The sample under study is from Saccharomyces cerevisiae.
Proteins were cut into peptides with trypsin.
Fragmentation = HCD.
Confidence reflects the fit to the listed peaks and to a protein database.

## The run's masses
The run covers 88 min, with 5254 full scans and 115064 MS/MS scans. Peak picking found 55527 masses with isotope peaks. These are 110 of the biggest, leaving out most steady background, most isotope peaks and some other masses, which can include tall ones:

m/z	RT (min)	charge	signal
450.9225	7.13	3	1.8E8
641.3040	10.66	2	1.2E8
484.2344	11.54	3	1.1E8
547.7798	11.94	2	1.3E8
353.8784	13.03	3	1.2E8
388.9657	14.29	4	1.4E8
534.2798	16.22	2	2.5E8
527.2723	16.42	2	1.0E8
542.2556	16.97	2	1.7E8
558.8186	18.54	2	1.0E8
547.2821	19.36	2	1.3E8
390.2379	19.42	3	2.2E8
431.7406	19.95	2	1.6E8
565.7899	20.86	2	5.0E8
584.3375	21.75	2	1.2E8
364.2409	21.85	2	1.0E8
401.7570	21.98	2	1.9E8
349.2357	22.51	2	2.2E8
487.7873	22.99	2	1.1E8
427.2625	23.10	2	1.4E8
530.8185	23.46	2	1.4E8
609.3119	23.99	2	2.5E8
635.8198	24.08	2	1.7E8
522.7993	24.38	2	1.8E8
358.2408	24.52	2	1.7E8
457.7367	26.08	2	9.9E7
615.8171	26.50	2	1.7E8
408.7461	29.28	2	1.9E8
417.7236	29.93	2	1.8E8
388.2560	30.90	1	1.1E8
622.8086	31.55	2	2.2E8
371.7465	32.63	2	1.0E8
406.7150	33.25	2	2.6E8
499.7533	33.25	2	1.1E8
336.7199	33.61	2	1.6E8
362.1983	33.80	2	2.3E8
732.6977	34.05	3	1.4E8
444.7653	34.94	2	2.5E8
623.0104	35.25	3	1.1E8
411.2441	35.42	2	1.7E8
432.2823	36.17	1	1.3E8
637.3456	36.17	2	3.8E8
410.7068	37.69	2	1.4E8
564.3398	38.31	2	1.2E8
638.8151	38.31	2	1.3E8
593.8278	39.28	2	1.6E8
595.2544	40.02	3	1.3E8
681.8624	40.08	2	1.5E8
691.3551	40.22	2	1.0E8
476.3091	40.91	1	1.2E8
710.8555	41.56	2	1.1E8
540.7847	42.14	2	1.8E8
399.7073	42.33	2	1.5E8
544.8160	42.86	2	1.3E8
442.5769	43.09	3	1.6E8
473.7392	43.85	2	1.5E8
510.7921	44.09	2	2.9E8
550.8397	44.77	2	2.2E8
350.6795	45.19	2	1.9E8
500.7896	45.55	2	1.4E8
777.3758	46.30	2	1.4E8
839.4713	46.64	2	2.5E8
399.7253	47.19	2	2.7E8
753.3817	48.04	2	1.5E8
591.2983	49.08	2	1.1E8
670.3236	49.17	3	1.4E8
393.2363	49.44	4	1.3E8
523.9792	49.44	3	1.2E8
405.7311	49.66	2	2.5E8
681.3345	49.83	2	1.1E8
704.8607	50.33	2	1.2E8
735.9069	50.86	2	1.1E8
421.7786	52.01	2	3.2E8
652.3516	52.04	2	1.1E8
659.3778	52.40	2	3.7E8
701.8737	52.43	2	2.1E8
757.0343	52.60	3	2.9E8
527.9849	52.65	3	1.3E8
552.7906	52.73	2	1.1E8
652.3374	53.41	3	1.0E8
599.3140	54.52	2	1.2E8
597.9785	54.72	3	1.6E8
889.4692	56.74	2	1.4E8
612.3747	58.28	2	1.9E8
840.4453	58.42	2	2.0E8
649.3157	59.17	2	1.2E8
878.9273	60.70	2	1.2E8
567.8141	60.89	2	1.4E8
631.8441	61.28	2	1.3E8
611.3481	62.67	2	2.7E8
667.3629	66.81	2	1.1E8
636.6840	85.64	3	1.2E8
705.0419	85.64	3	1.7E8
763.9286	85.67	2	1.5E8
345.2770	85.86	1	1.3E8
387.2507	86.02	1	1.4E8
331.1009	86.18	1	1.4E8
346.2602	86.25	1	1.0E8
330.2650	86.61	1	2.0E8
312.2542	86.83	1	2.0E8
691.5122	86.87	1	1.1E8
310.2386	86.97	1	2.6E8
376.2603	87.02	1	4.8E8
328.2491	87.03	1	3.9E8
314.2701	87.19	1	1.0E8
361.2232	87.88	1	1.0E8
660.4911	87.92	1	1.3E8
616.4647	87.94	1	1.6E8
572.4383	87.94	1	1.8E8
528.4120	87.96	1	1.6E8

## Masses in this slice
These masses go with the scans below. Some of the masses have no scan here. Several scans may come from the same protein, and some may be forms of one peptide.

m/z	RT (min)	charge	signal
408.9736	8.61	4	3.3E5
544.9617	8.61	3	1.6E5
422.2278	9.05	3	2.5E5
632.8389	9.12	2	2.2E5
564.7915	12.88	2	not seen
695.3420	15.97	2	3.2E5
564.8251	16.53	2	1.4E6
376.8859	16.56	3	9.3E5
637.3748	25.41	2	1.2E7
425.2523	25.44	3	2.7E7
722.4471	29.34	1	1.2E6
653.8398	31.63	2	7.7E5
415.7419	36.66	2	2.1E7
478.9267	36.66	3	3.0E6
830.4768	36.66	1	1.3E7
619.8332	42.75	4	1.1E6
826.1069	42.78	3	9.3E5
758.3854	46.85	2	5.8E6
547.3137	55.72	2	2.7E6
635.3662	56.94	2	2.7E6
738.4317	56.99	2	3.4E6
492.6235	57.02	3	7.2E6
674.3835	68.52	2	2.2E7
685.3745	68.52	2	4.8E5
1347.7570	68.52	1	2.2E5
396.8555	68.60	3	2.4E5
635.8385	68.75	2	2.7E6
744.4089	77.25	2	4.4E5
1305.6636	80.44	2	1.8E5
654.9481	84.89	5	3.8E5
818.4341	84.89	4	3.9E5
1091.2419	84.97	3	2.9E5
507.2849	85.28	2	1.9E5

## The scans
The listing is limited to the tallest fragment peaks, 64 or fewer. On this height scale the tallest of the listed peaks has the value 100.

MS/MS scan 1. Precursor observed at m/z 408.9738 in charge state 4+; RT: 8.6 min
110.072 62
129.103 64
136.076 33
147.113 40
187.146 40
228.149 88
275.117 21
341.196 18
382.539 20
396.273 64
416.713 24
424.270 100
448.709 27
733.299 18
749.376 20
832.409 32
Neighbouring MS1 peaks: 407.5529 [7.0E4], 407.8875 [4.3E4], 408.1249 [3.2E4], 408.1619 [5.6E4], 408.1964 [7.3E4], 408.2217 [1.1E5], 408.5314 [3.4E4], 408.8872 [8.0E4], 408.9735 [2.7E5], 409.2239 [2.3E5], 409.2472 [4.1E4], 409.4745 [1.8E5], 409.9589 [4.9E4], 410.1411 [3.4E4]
Putative IDs:
1. RAPVVTIM[+15.9949]GHVDHGK (confidence 0.90)
Peak identities:
immonium H 110.072
y1-H2O 129.103
y1 147.113
b2 228.149
y3 341.196
a4 396.273
y8-CH4SO 2+ 416.713
b4 424.270
y8 2+ 448.709
y7 749.376
y8-CH4SO 832.409

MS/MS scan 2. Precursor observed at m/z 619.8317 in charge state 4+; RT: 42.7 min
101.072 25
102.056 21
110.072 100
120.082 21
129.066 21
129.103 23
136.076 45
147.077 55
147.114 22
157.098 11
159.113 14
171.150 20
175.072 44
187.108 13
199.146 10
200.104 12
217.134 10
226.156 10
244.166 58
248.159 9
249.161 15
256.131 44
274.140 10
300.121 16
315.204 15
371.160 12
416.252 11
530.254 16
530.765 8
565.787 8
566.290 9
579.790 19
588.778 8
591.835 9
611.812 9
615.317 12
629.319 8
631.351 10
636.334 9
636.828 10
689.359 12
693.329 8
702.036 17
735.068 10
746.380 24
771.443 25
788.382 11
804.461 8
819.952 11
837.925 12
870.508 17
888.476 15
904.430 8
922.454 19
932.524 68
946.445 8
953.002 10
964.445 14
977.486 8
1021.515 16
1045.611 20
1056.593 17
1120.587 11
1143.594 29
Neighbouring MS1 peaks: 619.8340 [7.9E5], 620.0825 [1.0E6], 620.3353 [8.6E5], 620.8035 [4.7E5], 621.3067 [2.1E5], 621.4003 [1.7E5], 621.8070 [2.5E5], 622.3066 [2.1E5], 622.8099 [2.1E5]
Putative IDs:
1. SSVVAQEHGGITQHIGAFQITAPK (confidence 0.99)
Peak identities:
immonium Q 101.072
immonium E 102.056
immonium H 110.072
immonium F 120.082
internal GA 129.066
y1-H2O 129.103
a2 147.077
y1 147.114
internal SV-CO 159.113
internal VV-CO 171.150
b2 175.072
internal SV 187.108
internal VV 199.146
internal AQ 200.104
y2-H2O 226.156
y2 244.166
b3-H2O 256.131
b3 274.140
y3 315.204
y4 416.252
y11 2+ 591.835
y20 3+ 702.036
y21 3+ 735.068
y7 804.461
y16 2+ 819.952
y17 2+ 888.476
y9 932.524
y18 2+ 953.002
y10 1045.611

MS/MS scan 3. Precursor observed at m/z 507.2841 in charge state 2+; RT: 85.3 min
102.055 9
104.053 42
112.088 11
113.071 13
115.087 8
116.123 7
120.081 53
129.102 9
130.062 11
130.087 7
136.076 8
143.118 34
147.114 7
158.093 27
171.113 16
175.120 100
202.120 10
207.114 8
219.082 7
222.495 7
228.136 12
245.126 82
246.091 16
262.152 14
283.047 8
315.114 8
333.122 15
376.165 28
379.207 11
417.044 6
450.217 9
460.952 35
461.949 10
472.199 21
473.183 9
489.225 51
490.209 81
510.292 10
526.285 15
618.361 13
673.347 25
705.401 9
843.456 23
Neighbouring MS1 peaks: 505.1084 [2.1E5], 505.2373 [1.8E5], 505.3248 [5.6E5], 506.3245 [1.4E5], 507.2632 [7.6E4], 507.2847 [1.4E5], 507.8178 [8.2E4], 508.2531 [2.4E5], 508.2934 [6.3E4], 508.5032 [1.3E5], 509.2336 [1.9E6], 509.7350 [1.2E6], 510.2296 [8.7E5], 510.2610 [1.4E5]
Putative IDs:
1. GLGLFFGFR (confidence 0.99)
Peak identities:
immonium R-NH3 112.088
immonium F 120.081
a2 143.118
y1-NH3 158.093
b2 171.113
y1 175.120
b3 228.136
y3 379.207
y4 526.285
y5 673.347
y7 843.456

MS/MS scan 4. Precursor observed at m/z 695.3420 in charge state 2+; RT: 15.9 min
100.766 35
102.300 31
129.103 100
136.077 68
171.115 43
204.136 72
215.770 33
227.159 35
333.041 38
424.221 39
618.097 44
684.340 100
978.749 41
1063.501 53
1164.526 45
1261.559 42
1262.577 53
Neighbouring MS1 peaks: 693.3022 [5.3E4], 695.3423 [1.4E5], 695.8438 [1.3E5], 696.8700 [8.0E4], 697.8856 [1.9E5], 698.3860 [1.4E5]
Putative IDs:
1. KPTSEYPYGYGK (confidence 0.90)
Peak identities:
y1-H2O 129.103
immonium Y 136.077
y2 204.136
y4 424.221
y6 684.340
y10 1164.526

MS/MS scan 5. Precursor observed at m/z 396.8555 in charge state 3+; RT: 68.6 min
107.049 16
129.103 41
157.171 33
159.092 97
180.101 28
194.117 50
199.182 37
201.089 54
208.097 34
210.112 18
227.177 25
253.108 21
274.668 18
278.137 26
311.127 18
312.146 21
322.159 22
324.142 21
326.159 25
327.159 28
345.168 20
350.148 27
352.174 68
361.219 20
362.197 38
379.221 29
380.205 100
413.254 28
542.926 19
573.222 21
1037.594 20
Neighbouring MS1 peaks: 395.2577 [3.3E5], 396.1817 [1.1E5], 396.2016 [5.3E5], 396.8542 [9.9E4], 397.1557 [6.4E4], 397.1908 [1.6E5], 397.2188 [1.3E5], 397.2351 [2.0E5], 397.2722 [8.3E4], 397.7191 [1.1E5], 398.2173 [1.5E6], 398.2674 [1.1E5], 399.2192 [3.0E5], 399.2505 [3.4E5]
Putative IDs:
1. WHELNM[+15.9949]SQK (confidence 0.35)
2. anything else (confidence 0.65)
Peak identities:
y1-H2O 129.103
immonium W 159.092
y5 2+ 312.146
b2 324.142
y3 362.197

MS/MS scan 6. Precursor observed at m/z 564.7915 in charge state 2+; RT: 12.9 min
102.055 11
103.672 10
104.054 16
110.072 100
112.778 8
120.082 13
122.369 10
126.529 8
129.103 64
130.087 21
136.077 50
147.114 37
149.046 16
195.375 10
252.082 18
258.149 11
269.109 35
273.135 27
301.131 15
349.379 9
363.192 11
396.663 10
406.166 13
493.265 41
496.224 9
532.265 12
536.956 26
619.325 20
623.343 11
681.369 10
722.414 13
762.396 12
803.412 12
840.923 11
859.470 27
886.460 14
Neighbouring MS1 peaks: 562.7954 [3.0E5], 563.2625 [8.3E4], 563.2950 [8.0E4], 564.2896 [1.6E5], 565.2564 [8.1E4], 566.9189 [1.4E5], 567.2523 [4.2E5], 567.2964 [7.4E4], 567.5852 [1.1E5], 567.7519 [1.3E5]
Putative IDs:
1. MHHVLFSEK at M+1 (confidence 0.99)
Peak identities:
immonium E 102.055
immonium M 104.054
immonium H 110.072
immonium F 120.082
y1-H2O 129.103
y1-NH3 130.087
y1 147.114
y2-H2O 258.149
b2 269.109
y3 363.192
b3 406.166
y5 623.343
y6 722.414
y7 859.470

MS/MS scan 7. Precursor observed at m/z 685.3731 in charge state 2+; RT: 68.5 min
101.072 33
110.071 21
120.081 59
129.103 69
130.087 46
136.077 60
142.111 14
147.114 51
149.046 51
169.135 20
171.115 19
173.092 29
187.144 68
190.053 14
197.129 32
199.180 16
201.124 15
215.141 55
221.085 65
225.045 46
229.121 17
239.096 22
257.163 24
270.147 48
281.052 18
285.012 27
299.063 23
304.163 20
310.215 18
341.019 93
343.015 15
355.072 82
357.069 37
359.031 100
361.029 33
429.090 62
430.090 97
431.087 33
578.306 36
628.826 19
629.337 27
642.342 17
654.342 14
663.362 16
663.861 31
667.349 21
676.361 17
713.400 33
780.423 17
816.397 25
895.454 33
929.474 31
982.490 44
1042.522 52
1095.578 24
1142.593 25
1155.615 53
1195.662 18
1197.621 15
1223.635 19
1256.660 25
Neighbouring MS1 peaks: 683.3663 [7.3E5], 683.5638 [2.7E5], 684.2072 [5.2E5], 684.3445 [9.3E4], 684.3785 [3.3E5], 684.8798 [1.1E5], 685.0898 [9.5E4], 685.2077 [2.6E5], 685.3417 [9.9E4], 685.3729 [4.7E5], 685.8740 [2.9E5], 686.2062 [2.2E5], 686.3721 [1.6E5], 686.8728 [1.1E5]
Putative IDs:
1. LTLFDQLELQK and a sodium ion in place of a proton (+21.982 Da), position not fixed by the fragments (confidence 0.90)
Peak identities:
immonium Q 101.072
immonium F 120.081
y1-H2O 129.103
y1-NH3 130.087
y1 147.114
a2 187.144
b2-H2O 197.129
b2 215.141
y2-H2O 257.163
b3-H2O 310.215
y9 2+ 578.306
y10 2+ 628.826
parent-H2O 2+ 676.361
y6 780.423
y7 895.454
b8 982.490
y8 1042.522
b9 1095.578
y9 1155.615
b10 1223.635
y10 1256.660

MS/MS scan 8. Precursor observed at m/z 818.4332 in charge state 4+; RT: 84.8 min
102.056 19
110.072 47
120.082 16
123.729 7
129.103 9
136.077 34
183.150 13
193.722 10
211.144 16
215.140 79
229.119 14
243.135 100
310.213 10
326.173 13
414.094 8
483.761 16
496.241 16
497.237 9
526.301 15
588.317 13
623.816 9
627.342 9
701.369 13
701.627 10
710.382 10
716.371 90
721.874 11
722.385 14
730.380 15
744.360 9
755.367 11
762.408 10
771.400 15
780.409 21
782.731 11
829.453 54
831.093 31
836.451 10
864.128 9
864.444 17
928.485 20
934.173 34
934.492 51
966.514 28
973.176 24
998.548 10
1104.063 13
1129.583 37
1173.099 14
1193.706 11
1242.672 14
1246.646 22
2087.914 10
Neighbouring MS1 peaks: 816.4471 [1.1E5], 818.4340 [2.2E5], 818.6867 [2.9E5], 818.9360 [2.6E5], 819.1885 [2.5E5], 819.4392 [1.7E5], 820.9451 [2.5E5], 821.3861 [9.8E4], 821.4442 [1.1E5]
Putative IDs:
1. LEIDPLVFHDVNHGELTVIYHLGAELGNR (confidence 0.90)
Peak identities:
immonium E 102.056
immonium H 110.072
immonium F 120.082
immonium Y 136.077
internal PL-CO 183.150
internal PL 211.144
a2 215.140
internal ID 229.119
b2 243.135
internal PLV 310.213
internal IDP 326.173
y9 2+ 483.761
y5 588.317
y7 716.371
y8 829.453
y22 3+ 831.093
y25 3+ 934.173
y9 966.514
y20 2+ 1104.063
y10 1129.583
y11 1242.672

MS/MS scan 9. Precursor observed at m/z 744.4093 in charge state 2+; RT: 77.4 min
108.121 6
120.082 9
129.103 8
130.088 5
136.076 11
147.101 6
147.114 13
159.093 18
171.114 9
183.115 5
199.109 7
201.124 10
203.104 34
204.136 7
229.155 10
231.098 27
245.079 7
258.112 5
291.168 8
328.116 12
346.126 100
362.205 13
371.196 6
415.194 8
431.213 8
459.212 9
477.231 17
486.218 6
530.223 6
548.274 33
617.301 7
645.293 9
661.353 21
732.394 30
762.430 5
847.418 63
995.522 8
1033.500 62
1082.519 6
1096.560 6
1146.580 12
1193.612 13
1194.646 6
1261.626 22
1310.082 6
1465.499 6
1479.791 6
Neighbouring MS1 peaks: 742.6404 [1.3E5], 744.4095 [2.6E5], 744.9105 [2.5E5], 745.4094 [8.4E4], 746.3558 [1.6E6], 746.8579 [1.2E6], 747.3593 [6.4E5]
Putative IDs: unknown

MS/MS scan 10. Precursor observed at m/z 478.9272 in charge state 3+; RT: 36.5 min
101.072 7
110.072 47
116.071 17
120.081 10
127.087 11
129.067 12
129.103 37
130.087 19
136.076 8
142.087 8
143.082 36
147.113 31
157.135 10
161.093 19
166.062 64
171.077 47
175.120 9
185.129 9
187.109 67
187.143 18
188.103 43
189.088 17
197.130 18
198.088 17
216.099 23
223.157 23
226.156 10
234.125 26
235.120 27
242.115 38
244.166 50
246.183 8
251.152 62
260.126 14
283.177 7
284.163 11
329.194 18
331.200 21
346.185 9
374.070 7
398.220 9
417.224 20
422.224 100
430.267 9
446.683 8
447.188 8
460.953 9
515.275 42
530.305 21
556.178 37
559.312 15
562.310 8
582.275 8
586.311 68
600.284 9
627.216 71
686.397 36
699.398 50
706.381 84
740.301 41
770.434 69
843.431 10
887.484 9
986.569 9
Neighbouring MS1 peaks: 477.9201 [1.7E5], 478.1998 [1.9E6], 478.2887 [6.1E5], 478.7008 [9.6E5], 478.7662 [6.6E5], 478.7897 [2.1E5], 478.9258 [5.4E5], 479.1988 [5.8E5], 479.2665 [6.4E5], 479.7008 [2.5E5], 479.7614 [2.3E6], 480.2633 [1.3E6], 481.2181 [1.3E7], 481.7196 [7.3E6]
Putative IDs:
1. DVPHVGDEVIQVK (confidence 0.99)
Peak identities:
immonium Q 101.072
immonium H 110.072
y1-H2O 129.103
y1-NH3 130.087
y1 147.113
a2 187.109
y4 2+ 244.166
y2 246.183
a3 284.163
y10 2+ 562.310
y8 887.484

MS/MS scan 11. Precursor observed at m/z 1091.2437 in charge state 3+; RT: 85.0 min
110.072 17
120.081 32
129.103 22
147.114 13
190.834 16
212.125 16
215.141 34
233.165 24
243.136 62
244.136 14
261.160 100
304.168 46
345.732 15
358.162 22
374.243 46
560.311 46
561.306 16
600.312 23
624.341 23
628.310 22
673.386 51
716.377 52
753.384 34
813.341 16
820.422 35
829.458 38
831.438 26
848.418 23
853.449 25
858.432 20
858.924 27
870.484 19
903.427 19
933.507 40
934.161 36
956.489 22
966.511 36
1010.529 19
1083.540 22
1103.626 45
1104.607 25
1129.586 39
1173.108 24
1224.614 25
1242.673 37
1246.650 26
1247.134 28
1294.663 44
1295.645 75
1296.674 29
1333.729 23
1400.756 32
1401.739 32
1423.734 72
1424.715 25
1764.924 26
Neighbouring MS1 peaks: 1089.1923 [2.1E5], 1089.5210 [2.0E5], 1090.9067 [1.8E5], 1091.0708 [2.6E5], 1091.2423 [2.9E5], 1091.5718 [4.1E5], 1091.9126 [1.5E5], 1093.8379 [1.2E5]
Putative IDs:
1. LEIDPLVFHDVNHGELTVIYHLGAELGNR at M+1 (confidence 0.80)
2. LEIDPLVFHDVN[+0.9840]HGELTVIYHLGAELGNR (confidence 0.05)
A deamidated peptide is hard to tell from a heavier isotope of the unmodified one.
Peak identities for the leading candidate:
immonium H 110.072
immonium F 120.081
a2 215.141
b2 243.136
internal EID 358.162
y7 716.377
y8 829.458
b15 2+ 858.432
b17-H2O 2+ 956.489
y9 966.511
y10 1129.586
y11 1242.673
y25 2+ 1400.756

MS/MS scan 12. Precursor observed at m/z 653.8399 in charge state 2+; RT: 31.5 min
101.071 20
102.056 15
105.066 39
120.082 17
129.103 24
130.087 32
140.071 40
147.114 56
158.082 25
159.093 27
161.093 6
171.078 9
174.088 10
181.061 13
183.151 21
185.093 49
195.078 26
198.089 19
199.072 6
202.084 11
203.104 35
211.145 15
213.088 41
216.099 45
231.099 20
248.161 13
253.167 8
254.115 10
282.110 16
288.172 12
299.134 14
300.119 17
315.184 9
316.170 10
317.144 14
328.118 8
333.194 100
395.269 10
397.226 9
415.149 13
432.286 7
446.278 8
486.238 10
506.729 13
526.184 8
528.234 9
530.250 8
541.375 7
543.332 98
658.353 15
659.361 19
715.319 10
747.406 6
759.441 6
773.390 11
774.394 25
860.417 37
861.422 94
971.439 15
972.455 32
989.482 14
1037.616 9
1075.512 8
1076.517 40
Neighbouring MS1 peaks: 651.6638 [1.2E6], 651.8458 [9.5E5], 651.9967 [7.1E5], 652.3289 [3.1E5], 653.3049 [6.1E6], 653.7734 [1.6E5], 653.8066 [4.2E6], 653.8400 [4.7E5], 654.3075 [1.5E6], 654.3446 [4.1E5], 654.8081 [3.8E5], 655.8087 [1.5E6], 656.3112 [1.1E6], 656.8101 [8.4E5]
Putative IDs:
1. NSGNEM[+15.9949]IIAITK (confidence 0.90)
Peak identities:
immonium E 102.056
y1-H2O 129.103
y1-NH3 130.087
y1 147.114
a2 174.088
b2 202.084
y2 248.161
y4 432.286
Further peaks fit a co-eluting peptide: ETSQSDDPIWK, 2+, precursor 653.30. Ions: b2 231.099, y2 333.194, y3 446.278, y4 543.332, y5 658.353, y7 860.417, y9 1075.512

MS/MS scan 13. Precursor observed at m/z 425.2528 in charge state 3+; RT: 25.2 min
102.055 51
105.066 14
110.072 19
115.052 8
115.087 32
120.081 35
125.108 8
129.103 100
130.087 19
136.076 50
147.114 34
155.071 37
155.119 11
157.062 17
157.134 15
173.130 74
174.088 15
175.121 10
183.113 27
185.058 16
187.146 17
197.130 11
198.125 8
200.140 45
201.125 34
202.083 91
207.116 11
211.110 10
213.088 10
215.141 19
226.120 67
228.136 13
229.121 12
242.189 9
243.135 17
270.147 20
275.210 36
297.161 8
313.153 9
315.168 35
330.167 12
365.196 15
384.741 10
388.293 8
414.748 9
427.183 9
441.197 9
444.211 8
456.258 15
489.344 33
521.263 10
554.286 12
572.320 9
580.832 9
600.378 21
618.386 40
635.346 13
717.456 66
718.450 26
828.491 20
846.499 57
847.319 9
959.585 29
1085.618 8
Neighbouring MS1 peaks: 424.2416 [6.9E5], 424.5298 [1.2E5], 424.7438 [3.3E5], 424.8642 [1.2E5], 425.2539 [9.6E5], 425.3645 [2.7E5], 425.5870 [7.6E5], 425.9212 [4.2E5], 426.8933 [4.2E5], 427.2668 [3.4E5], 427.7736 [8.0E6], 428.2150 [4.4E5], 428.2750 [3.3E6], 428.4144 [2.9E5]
Putative IDs:
1. LSNLEVETLKK (confidence 0.99)
Peak identities:
immonium E 102.055
y1-H2O 129.103
y1-NH3 130.087
y1 147.114
a2 173.130
b2-H2O 183.113
b2 201.125
y2 275.210
b3-H2O 297.161
b3 315.168
internal VET 330.167
y3 388.293
y7-H2O 2+ 414.748
internal SNLE 444.211
y4 489.344
y10-NH3 2+ 572.320
y10 2+ 580.832
y5-H2O 600.378
y5 618.386
y6 717.456
y7-H2O 828.491
y7 846.499
y8 959.585

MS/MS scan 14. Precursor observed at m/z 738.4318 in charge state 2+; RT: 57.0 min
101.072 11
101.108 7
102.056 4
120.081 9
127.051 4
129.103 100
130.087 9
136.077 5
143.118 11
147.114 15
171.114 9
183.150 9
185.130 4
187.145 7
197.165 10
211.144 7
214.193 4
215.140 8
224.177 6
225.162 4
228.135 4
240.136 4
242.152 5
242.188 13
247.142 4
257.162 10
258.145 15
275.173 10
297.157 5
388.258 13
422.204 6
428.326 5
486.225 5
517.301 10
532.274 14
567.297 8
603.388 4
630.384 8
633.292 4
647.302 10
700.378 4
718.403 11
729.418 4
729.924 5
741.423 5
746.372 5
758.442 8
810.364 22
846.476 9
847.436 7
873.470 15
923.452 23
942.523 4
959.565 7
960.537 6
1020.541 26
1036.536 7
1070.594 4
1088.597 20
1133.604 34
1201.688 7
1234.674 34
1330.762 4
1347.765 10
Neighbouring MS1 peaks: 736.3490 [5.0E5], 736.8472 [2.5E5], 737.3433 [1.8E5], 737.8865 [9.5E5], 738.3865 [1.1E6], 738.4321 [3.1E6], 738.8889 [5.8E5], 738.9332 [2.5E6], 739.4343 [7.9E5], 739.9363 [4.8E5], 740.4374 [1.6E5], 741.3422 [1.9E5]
Compared with scan 7, this peptide measures about 106.12 Da heavier. Shared peaks include that scan's y1. Shifted by that mass: scan 7's b8 to 1088.597 (b9 here), b9 to 1201.688 (b10 here).
Putative IDs:
1. KLTLFDQLELQK (confidence 0.99)
Peak identities:
immonium Q 101.072
a1 101.108
immonium E 102.056
immonium F 120.081
y1-H2O 129.103
y1-NH3 130.087
y1 147.114
internal LT-CO 187.145
a2 214.193
internal LT 215.140
b2-H2O 224.177
b2-NH3 225.162
internal QL 242.152
b2 242.188
y2-H2O 257.162
y2-NH3 258.145
y2 275.173
y3 388.258
internal DQLE 486.225
y4 517.301
b5 603.388
y5 630.384
parent-H2O 2+ 729.418
parent-NH3 2+ 729.924
y6-NH3 741.423
y6 758.442
b7 846.476
y7 873.470
b8-NH3 942.523
b8 959.565
y8 1020.541
b9-H2O 1070.594
b9 1088.597
b10 1201.688
y10 1234.674
y11 1347.765

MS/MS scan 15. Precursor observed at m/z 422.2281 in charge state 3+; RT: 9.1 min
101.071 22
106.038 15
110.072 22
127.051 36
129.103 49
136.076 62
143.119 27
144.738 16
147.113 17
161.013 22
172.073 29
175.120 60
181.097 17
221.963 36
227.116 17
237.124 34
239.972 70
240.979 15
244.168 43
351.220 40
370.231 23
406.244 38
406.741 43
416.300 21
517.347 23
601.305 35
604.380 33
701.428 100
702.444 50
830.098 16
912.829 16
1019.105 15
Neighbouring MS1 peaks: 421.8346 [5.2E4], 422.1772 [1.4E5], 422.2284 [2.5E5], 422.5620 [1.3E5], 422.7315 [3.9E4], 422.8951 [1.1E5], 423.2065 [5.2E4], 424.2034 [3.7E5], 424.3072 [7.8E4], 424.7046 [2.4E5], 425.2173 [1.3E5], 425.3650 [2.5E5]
Putative IDs:
1. GNTYQPSTLKR (confidence 0.99)
Peak identities:
immonium Q 101.071
immonium Y 136.076
b2 172.073
y1 175.120
y6 2+ 351.220
y7-H2O 2+ 406.244
y7-NH3 2+ 406.741
y3 416.300
y4 517.347
y5 604.380
y6 701.428

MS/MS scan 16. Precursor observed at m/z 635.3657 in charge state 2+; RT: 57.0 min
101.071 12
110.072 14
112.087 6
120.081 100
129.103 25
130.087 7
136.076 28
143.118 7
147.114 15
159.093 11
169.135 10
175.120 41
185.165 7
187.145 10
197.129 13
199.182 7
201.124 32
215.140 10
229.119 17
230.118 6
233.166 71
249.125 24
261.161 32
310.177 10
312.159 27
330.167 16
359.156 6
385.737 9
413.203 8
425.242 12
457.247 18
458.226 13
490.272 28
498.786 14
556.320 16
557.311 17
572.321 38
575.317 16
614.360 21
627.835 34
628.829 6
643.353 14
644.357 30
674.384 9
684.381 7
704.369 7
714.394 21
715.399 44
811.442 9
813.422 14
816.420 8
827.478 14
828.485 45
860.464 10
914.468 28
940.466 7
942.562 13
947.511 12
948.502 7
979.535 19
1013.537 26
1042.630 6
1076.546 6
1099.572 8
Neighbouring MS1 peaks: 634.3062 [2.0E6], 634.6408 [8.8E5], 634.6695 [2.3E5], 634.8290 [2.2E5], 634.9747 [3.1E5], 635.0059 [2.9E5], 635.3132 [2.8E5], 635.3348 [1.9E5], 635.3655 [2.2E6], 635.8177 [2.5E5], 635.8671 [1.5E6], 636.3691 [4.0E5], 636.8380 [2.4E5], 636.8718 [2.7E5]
Putative IDs:
1. DLTILASGPNLR (confidence 0.99)
Peak identities:
immonium R-NH3 112.087
y1 175.120
a2 201.124
b2 229.119
b3-H2O 312.159
b3 330.167
b4-H2O 425.242
y5 556.320
y6 643.353
y8 827.478

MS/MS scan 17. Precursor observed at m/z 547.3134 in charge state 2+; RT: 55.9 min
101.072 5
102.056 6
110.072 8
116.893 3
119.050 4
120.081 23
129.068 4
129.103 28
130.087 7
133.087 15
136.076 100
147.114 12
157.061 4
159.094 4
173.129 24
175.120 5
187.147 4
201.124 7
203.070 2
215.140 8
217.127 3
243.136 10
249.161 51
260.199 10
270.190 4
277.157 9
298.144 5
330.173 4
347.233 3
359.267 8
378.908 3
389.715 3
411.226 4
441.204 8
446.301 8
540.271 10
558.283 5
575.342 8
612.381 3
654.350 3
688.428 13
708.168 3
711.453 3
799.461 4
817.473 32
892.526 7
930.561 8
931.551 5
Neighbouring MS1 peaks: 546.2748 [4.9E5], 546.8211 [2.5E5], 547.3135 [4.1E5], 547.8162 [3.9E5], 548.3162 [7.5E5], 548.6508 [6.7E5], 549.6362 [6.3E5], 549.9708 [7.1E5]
Putative IDs:
1. YLEIESVIK (confidence 0.99)
Peak identities:
immonium E 102.056
y1-H2O 129.103
y1-NH3 130.087
immonium Y 136.076
y1 147.114
y4-NH3 2+ 215.140
internal LE 243.136
a2 249.161
y2 260.199
b2 277.157
y3 359.267
y4 446.301
y5 575.342
y6 688.428
y7-H2O 799.461
y7 817.473
y8 930.561

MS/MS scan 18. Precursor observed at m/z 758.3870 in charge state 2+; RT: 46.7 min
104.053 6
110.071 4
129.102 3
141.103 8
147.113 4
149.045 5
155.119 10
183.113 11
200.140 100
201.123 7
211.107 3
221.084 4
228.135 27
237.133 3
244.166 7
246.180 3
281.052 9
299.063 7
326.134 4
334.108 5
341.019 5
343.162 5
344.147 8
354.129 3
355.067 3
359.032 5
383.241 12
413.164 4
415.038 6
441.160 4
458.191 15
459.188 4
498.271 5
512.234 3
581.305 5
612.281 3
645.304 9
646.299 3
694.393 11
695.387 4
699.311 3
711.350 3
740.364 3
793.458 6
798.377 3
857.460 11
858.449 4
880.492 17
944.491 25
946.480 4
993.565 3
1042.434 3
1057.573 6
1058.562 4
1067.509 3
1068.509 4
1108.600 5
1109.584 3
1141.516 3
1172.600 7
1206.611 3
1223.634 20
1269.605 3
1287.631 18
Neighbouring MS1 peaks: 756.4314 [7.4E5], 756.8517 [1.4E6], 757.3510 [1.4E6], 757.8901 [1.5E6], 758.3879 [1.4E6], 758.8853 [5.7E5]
Putative IDs:
1. IDNDVDRWVVER (confidence 0.50)
2. anything else (confidence 0.50)
Peak identities:
a2 201.123
b2-H2O 211.107
b3-NH3 326.134
b3 343.162
b4-NH3 441.160
b4 458.191
y8 1058.562
y10 1287.631

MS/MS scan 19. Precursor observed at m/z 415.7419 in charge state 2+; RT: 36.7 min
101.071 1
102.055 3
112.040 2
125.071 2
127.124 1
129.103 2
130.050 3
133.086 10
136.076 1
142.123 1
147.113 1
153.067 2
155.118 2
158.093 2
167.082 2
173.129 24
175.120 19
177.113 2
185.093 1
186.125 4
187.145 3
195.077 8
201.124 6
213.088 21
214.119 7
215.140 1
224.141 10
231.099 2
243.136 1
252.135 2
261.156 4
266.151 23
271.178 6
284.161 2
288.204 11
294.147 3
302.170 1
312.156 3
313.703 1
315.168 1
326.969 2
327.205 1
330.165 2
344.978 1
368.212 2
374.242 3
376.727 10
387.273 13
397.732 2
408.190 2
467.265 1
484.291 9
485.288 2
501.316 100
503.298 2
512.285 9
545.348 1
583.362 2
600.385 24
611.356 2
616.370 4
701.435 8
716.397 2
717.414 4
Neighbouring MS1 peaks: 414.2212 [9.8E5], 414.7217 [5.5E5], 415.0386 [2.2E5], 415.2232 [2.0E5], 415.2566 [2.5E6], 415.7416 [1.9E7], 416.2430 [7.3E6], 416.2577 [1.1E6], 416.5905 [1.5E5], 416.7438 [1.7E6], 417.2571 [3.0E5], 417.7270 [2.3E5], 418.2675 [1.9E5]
Putative IDs:
1. [+42.0106]-STVNVLR (confidence 0.99)
Peak identities:
a1 102.055
b1 130.050
y1-NH3 158.093
internal TV-CO 173.129
y1 175.120
internal VN-CO 186.125
internal TV 201.124
b2-H2O 213.088
internal VN 214.119
b2 231.099
y2-NH3 271.178
y2 288.204
a3 302.170
b3-H2O 312.156
internal TVN 315.168
internal NVL 327.205
b3 330.165
y3 387.273
y4-NH3 484.291
y4 501.316
y5-NH3 583.362
y5 600.385
y6 701.435

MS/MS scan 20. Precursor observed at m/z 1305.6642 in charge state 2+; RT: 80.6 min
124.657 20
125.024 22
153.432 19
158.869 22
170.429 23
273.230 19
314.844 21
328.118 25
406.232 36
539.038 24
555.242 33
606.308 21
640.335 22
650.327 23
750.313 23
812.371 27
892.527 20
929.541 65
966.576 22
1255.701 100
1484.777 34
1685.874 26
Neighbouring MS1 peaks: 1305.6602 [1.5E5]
Putative IDs:
1. AWPDDAGVLSLNDPQTPAELISATK at M+1 (confidence 0.60)
2. anything else (confidence 0.40)
Peak identities:
internal PDD 328.118
y4 406.232
b8 812.371
y9 929.541
y12 1255.701
y14 1484.777

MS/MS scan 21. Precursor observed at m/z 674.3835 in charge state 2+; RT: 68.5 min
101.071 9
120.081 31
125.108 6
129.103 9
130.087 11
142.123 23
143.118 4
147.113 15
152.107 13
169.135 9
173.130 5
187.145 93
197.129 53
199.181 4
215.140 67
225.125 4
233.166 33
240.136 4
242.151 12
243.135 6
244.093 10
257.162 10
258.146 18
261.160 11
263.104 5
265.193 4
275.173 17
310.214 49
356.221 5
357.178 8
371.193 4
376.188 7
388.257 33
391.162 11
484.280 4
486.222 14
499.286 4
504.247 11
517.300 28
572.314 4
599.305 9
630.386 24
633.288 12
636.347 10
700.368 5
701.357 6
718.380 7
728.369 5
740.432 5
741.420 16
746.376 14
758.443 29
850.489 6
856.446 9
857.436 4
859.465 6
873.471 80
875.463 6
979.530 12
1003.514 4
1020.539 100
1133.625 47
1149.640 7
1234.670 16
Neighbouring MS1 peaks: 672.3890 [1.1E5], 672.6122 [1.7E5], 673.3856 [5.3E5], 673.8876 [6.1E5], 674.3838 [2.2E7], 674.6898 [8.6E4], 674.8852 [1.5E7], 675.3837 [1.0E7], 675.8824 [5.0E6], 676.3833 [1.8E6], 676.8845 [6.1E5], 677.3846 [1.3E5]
Compared with scan 7, the neutral mass is about 21.98 Da lighter. Recurring here: scan 7's b2 and y1. Moved by the same mass: scan 7's y6 to 758.443, y7 to 873.471, y8 to 1020.539, y9 to 1133.625, y10 to 1234.670.
Putative IDs:
1. LTLFDQLELQK (confidence 0.99)
Peak identities:
immonium Q 101.071
immonium F 120.081
y1-H2O 129.103
y1-NH3 130.087
y1 147.113
a2 187.145
b2-H2O 197.129
b2 215.140
internal LE-H2O 225.125
internal LF-CO 233.166
internal QL 242.151
internal LE 243.135
internal DQ 244.093
y2-H2O 257.162
y2-NH3 258.146
internal LF 261.160
internal FD 263.104
y2 275.173
b3-H2O 310.214
internal LEL 356.221
internal DQL 357.178
internal QLE 371.193
internal LFD 376.188
y3 388.257
internal FDQ 391.162
internal QLEL 484.280
internal DQLE 486.222
y4-H2O 499.286
internal LFDQ 504.247
y4 517.300
b5-H2O 572.314
y5 630.386
b6-H2O 700.368
b6-NH3 701.357
b6 718.380
y6-H2O 740.432
y6-NH3 741.420
y6 758.443
y7-NH3 856.446
y7 873.471
y8-NH3 1003.514
y8 1020.539
y9 1133.625
y10 1234.670

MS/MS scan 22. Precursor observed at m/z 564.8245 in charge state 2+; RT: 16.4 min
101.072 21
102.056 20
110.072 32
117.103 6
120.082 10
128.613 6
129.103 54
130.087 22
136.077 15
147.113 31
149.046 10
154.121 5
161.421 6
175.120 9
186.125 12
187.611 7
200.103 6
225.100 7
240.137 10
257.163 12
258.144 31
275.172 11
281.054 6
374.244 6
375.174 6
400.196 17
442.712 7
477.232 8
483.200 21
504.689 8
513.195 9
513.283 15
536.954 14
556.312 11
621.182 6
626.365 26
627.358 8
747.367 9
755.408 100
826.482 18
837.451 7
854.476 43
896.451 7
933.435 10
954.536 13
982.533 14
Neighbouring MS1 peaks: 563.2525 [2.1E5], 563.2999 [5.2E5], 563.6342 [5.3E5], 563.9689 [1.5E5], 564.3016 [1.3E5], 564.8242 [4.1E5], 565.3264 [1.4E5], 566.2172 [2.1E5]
Putative IDs:
1. RQDLIEVQK (confidence 0.99)
Peak identities:
immonium Q 101.072
immonium E 102.056
y1-H2O 129.103
y1-NH3 130.087
y1 147.113
y2-H2O 257.163
y2-NH3 258.144
y2 275.172
y3 374.244
b3 400.196
b4 513.283
parent-NH3 2+ 556.312
b5 626.365
b6 755.408
a7 826.482
b7-NH3 837.451
b7 854.476
y8-H2O 954.536
b8 982.533

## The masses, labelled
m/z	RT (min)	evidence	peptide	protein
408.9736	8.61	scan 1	RAPVVTIM[+15.9949]GHVDHGK	IFM1
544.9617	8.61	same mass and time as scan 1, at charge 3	RAPVVTIM[+15.9949]GHVDHGK	IFM1
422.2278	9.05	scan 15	GNTYQPSTLKR	YDR115W
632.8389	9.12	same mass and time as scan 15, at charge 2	GNTYQPSTLKR	YDR115W
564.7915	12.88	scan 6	MHHVLFSEK at M+1	MRX3
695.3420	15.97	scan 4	KPTSEYPYGYGK	MMT2
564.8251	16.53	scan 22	RQDLIEVQK	IFM1
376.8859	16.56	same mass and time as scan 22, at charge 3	RQDLIEVQK	IFM1
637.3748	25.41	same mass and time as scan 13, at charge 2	LSNLEVETLKK	MIC19
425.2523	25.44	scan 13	LSNLEVETLKK	MIC19
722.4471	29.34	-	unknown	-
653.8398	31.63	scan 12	NSGNEM[+15.9949]IIAITK	IFM1
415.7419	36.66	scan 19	[+42.0106]-STVNVLR	TIM11
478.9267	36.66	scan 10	DVPHVGDEVIQVK	IFM1
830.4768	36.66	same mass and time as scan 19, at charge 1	[+42.0106]-STVNVLR	TIM11
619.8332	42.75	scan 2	SSVVAQEHGGITQHIGAFQITAPK	IFM1
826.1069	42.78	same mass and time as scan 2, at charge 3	SSVVAQEHGGITQHIGAFQITAPK	IFM1
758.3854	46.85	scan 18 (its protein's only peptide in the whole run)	IDNDVDRWVVER (uncertain)	PEX28, if the peptide is right (rests on one peptide)
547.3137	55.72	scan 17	YLEIESVIK	MMT2
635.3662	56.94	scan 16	DLTILASGPNLR	MMT2
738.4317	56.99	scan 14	KLTLFDQLELQK	MIC19
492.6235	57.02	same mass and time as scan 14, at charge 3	KLTLFDQLELQK	MIC19
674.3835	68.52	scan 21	LTLFDQLELQK	MIC19
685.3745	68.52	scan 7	LTLFDQLELQK and a sodium ion in place of a proton (+21.982 Da), position not fixed by the fragments	MIC19
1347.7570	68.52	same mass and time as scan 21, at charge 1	LTLFDQLELQK	MIC19
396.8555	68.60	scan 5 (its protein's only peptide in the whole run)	WHELNM[+15.9949]SQK (only a guess)	YMR252C, if the peptide is right (rests on one peptide)
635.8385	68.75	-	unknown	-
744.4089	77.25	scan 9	unknown	-
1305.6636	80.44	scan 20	AWPDDAGVLSLNDPQTPAELISATK at M+1 (uncertain)	MRX3, if the peptide is right
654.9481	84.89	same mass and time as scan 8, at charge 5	LEIDPLVFHDVNHGELTVIYHLGAELGNR	MRX3
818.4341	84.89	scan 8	LEIDPLVFHDVNHGELTVIYHLGAELGNR	MRX3
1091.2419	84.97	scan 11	LEIDPLVFHDVNHGELTVIYHLGAELGNR at M+1 (uncertain)	MRX3
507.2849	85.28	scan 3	GLGLFFGFR	TIM11

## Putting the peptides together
- Scans 1, 2, 10, 12 and 22: 5 peptides of Translation initiation factor IF-2, mitochondrial (IFM1, P25038). These scans cover residues 144-158, 168-191, 244-255, 397-409 and 421-429 of its 676 residues.
- Scans 3 and 19: 2 peptides of ATP synthase subunit e, mitochondrial (TIM11, P81449). These scans cover residues 2-8 and 13-21 of its 96 residues.
- Scans 4, 16 and 17: 3 peptides of Mitochondrial metal transporter 2 (MMT2, Q08970). These scans cover residues 186-197, 362-370 and 390-401 of its 484 residues.
- Scans 6, 8 and 11: 2 peptides of MIOREX complex component 3 (MRX3, P38172). These scans cover residues 88-96 and 117-145 of its 270 residues. Scan 20 may belong here too.
- Scans 7, 13, 14 and 21: 3 peptides of MICOS complex subunit MIC19 (MIC19, P43594). These scans cover residues 60-70 and 106-117 of its 170 residues.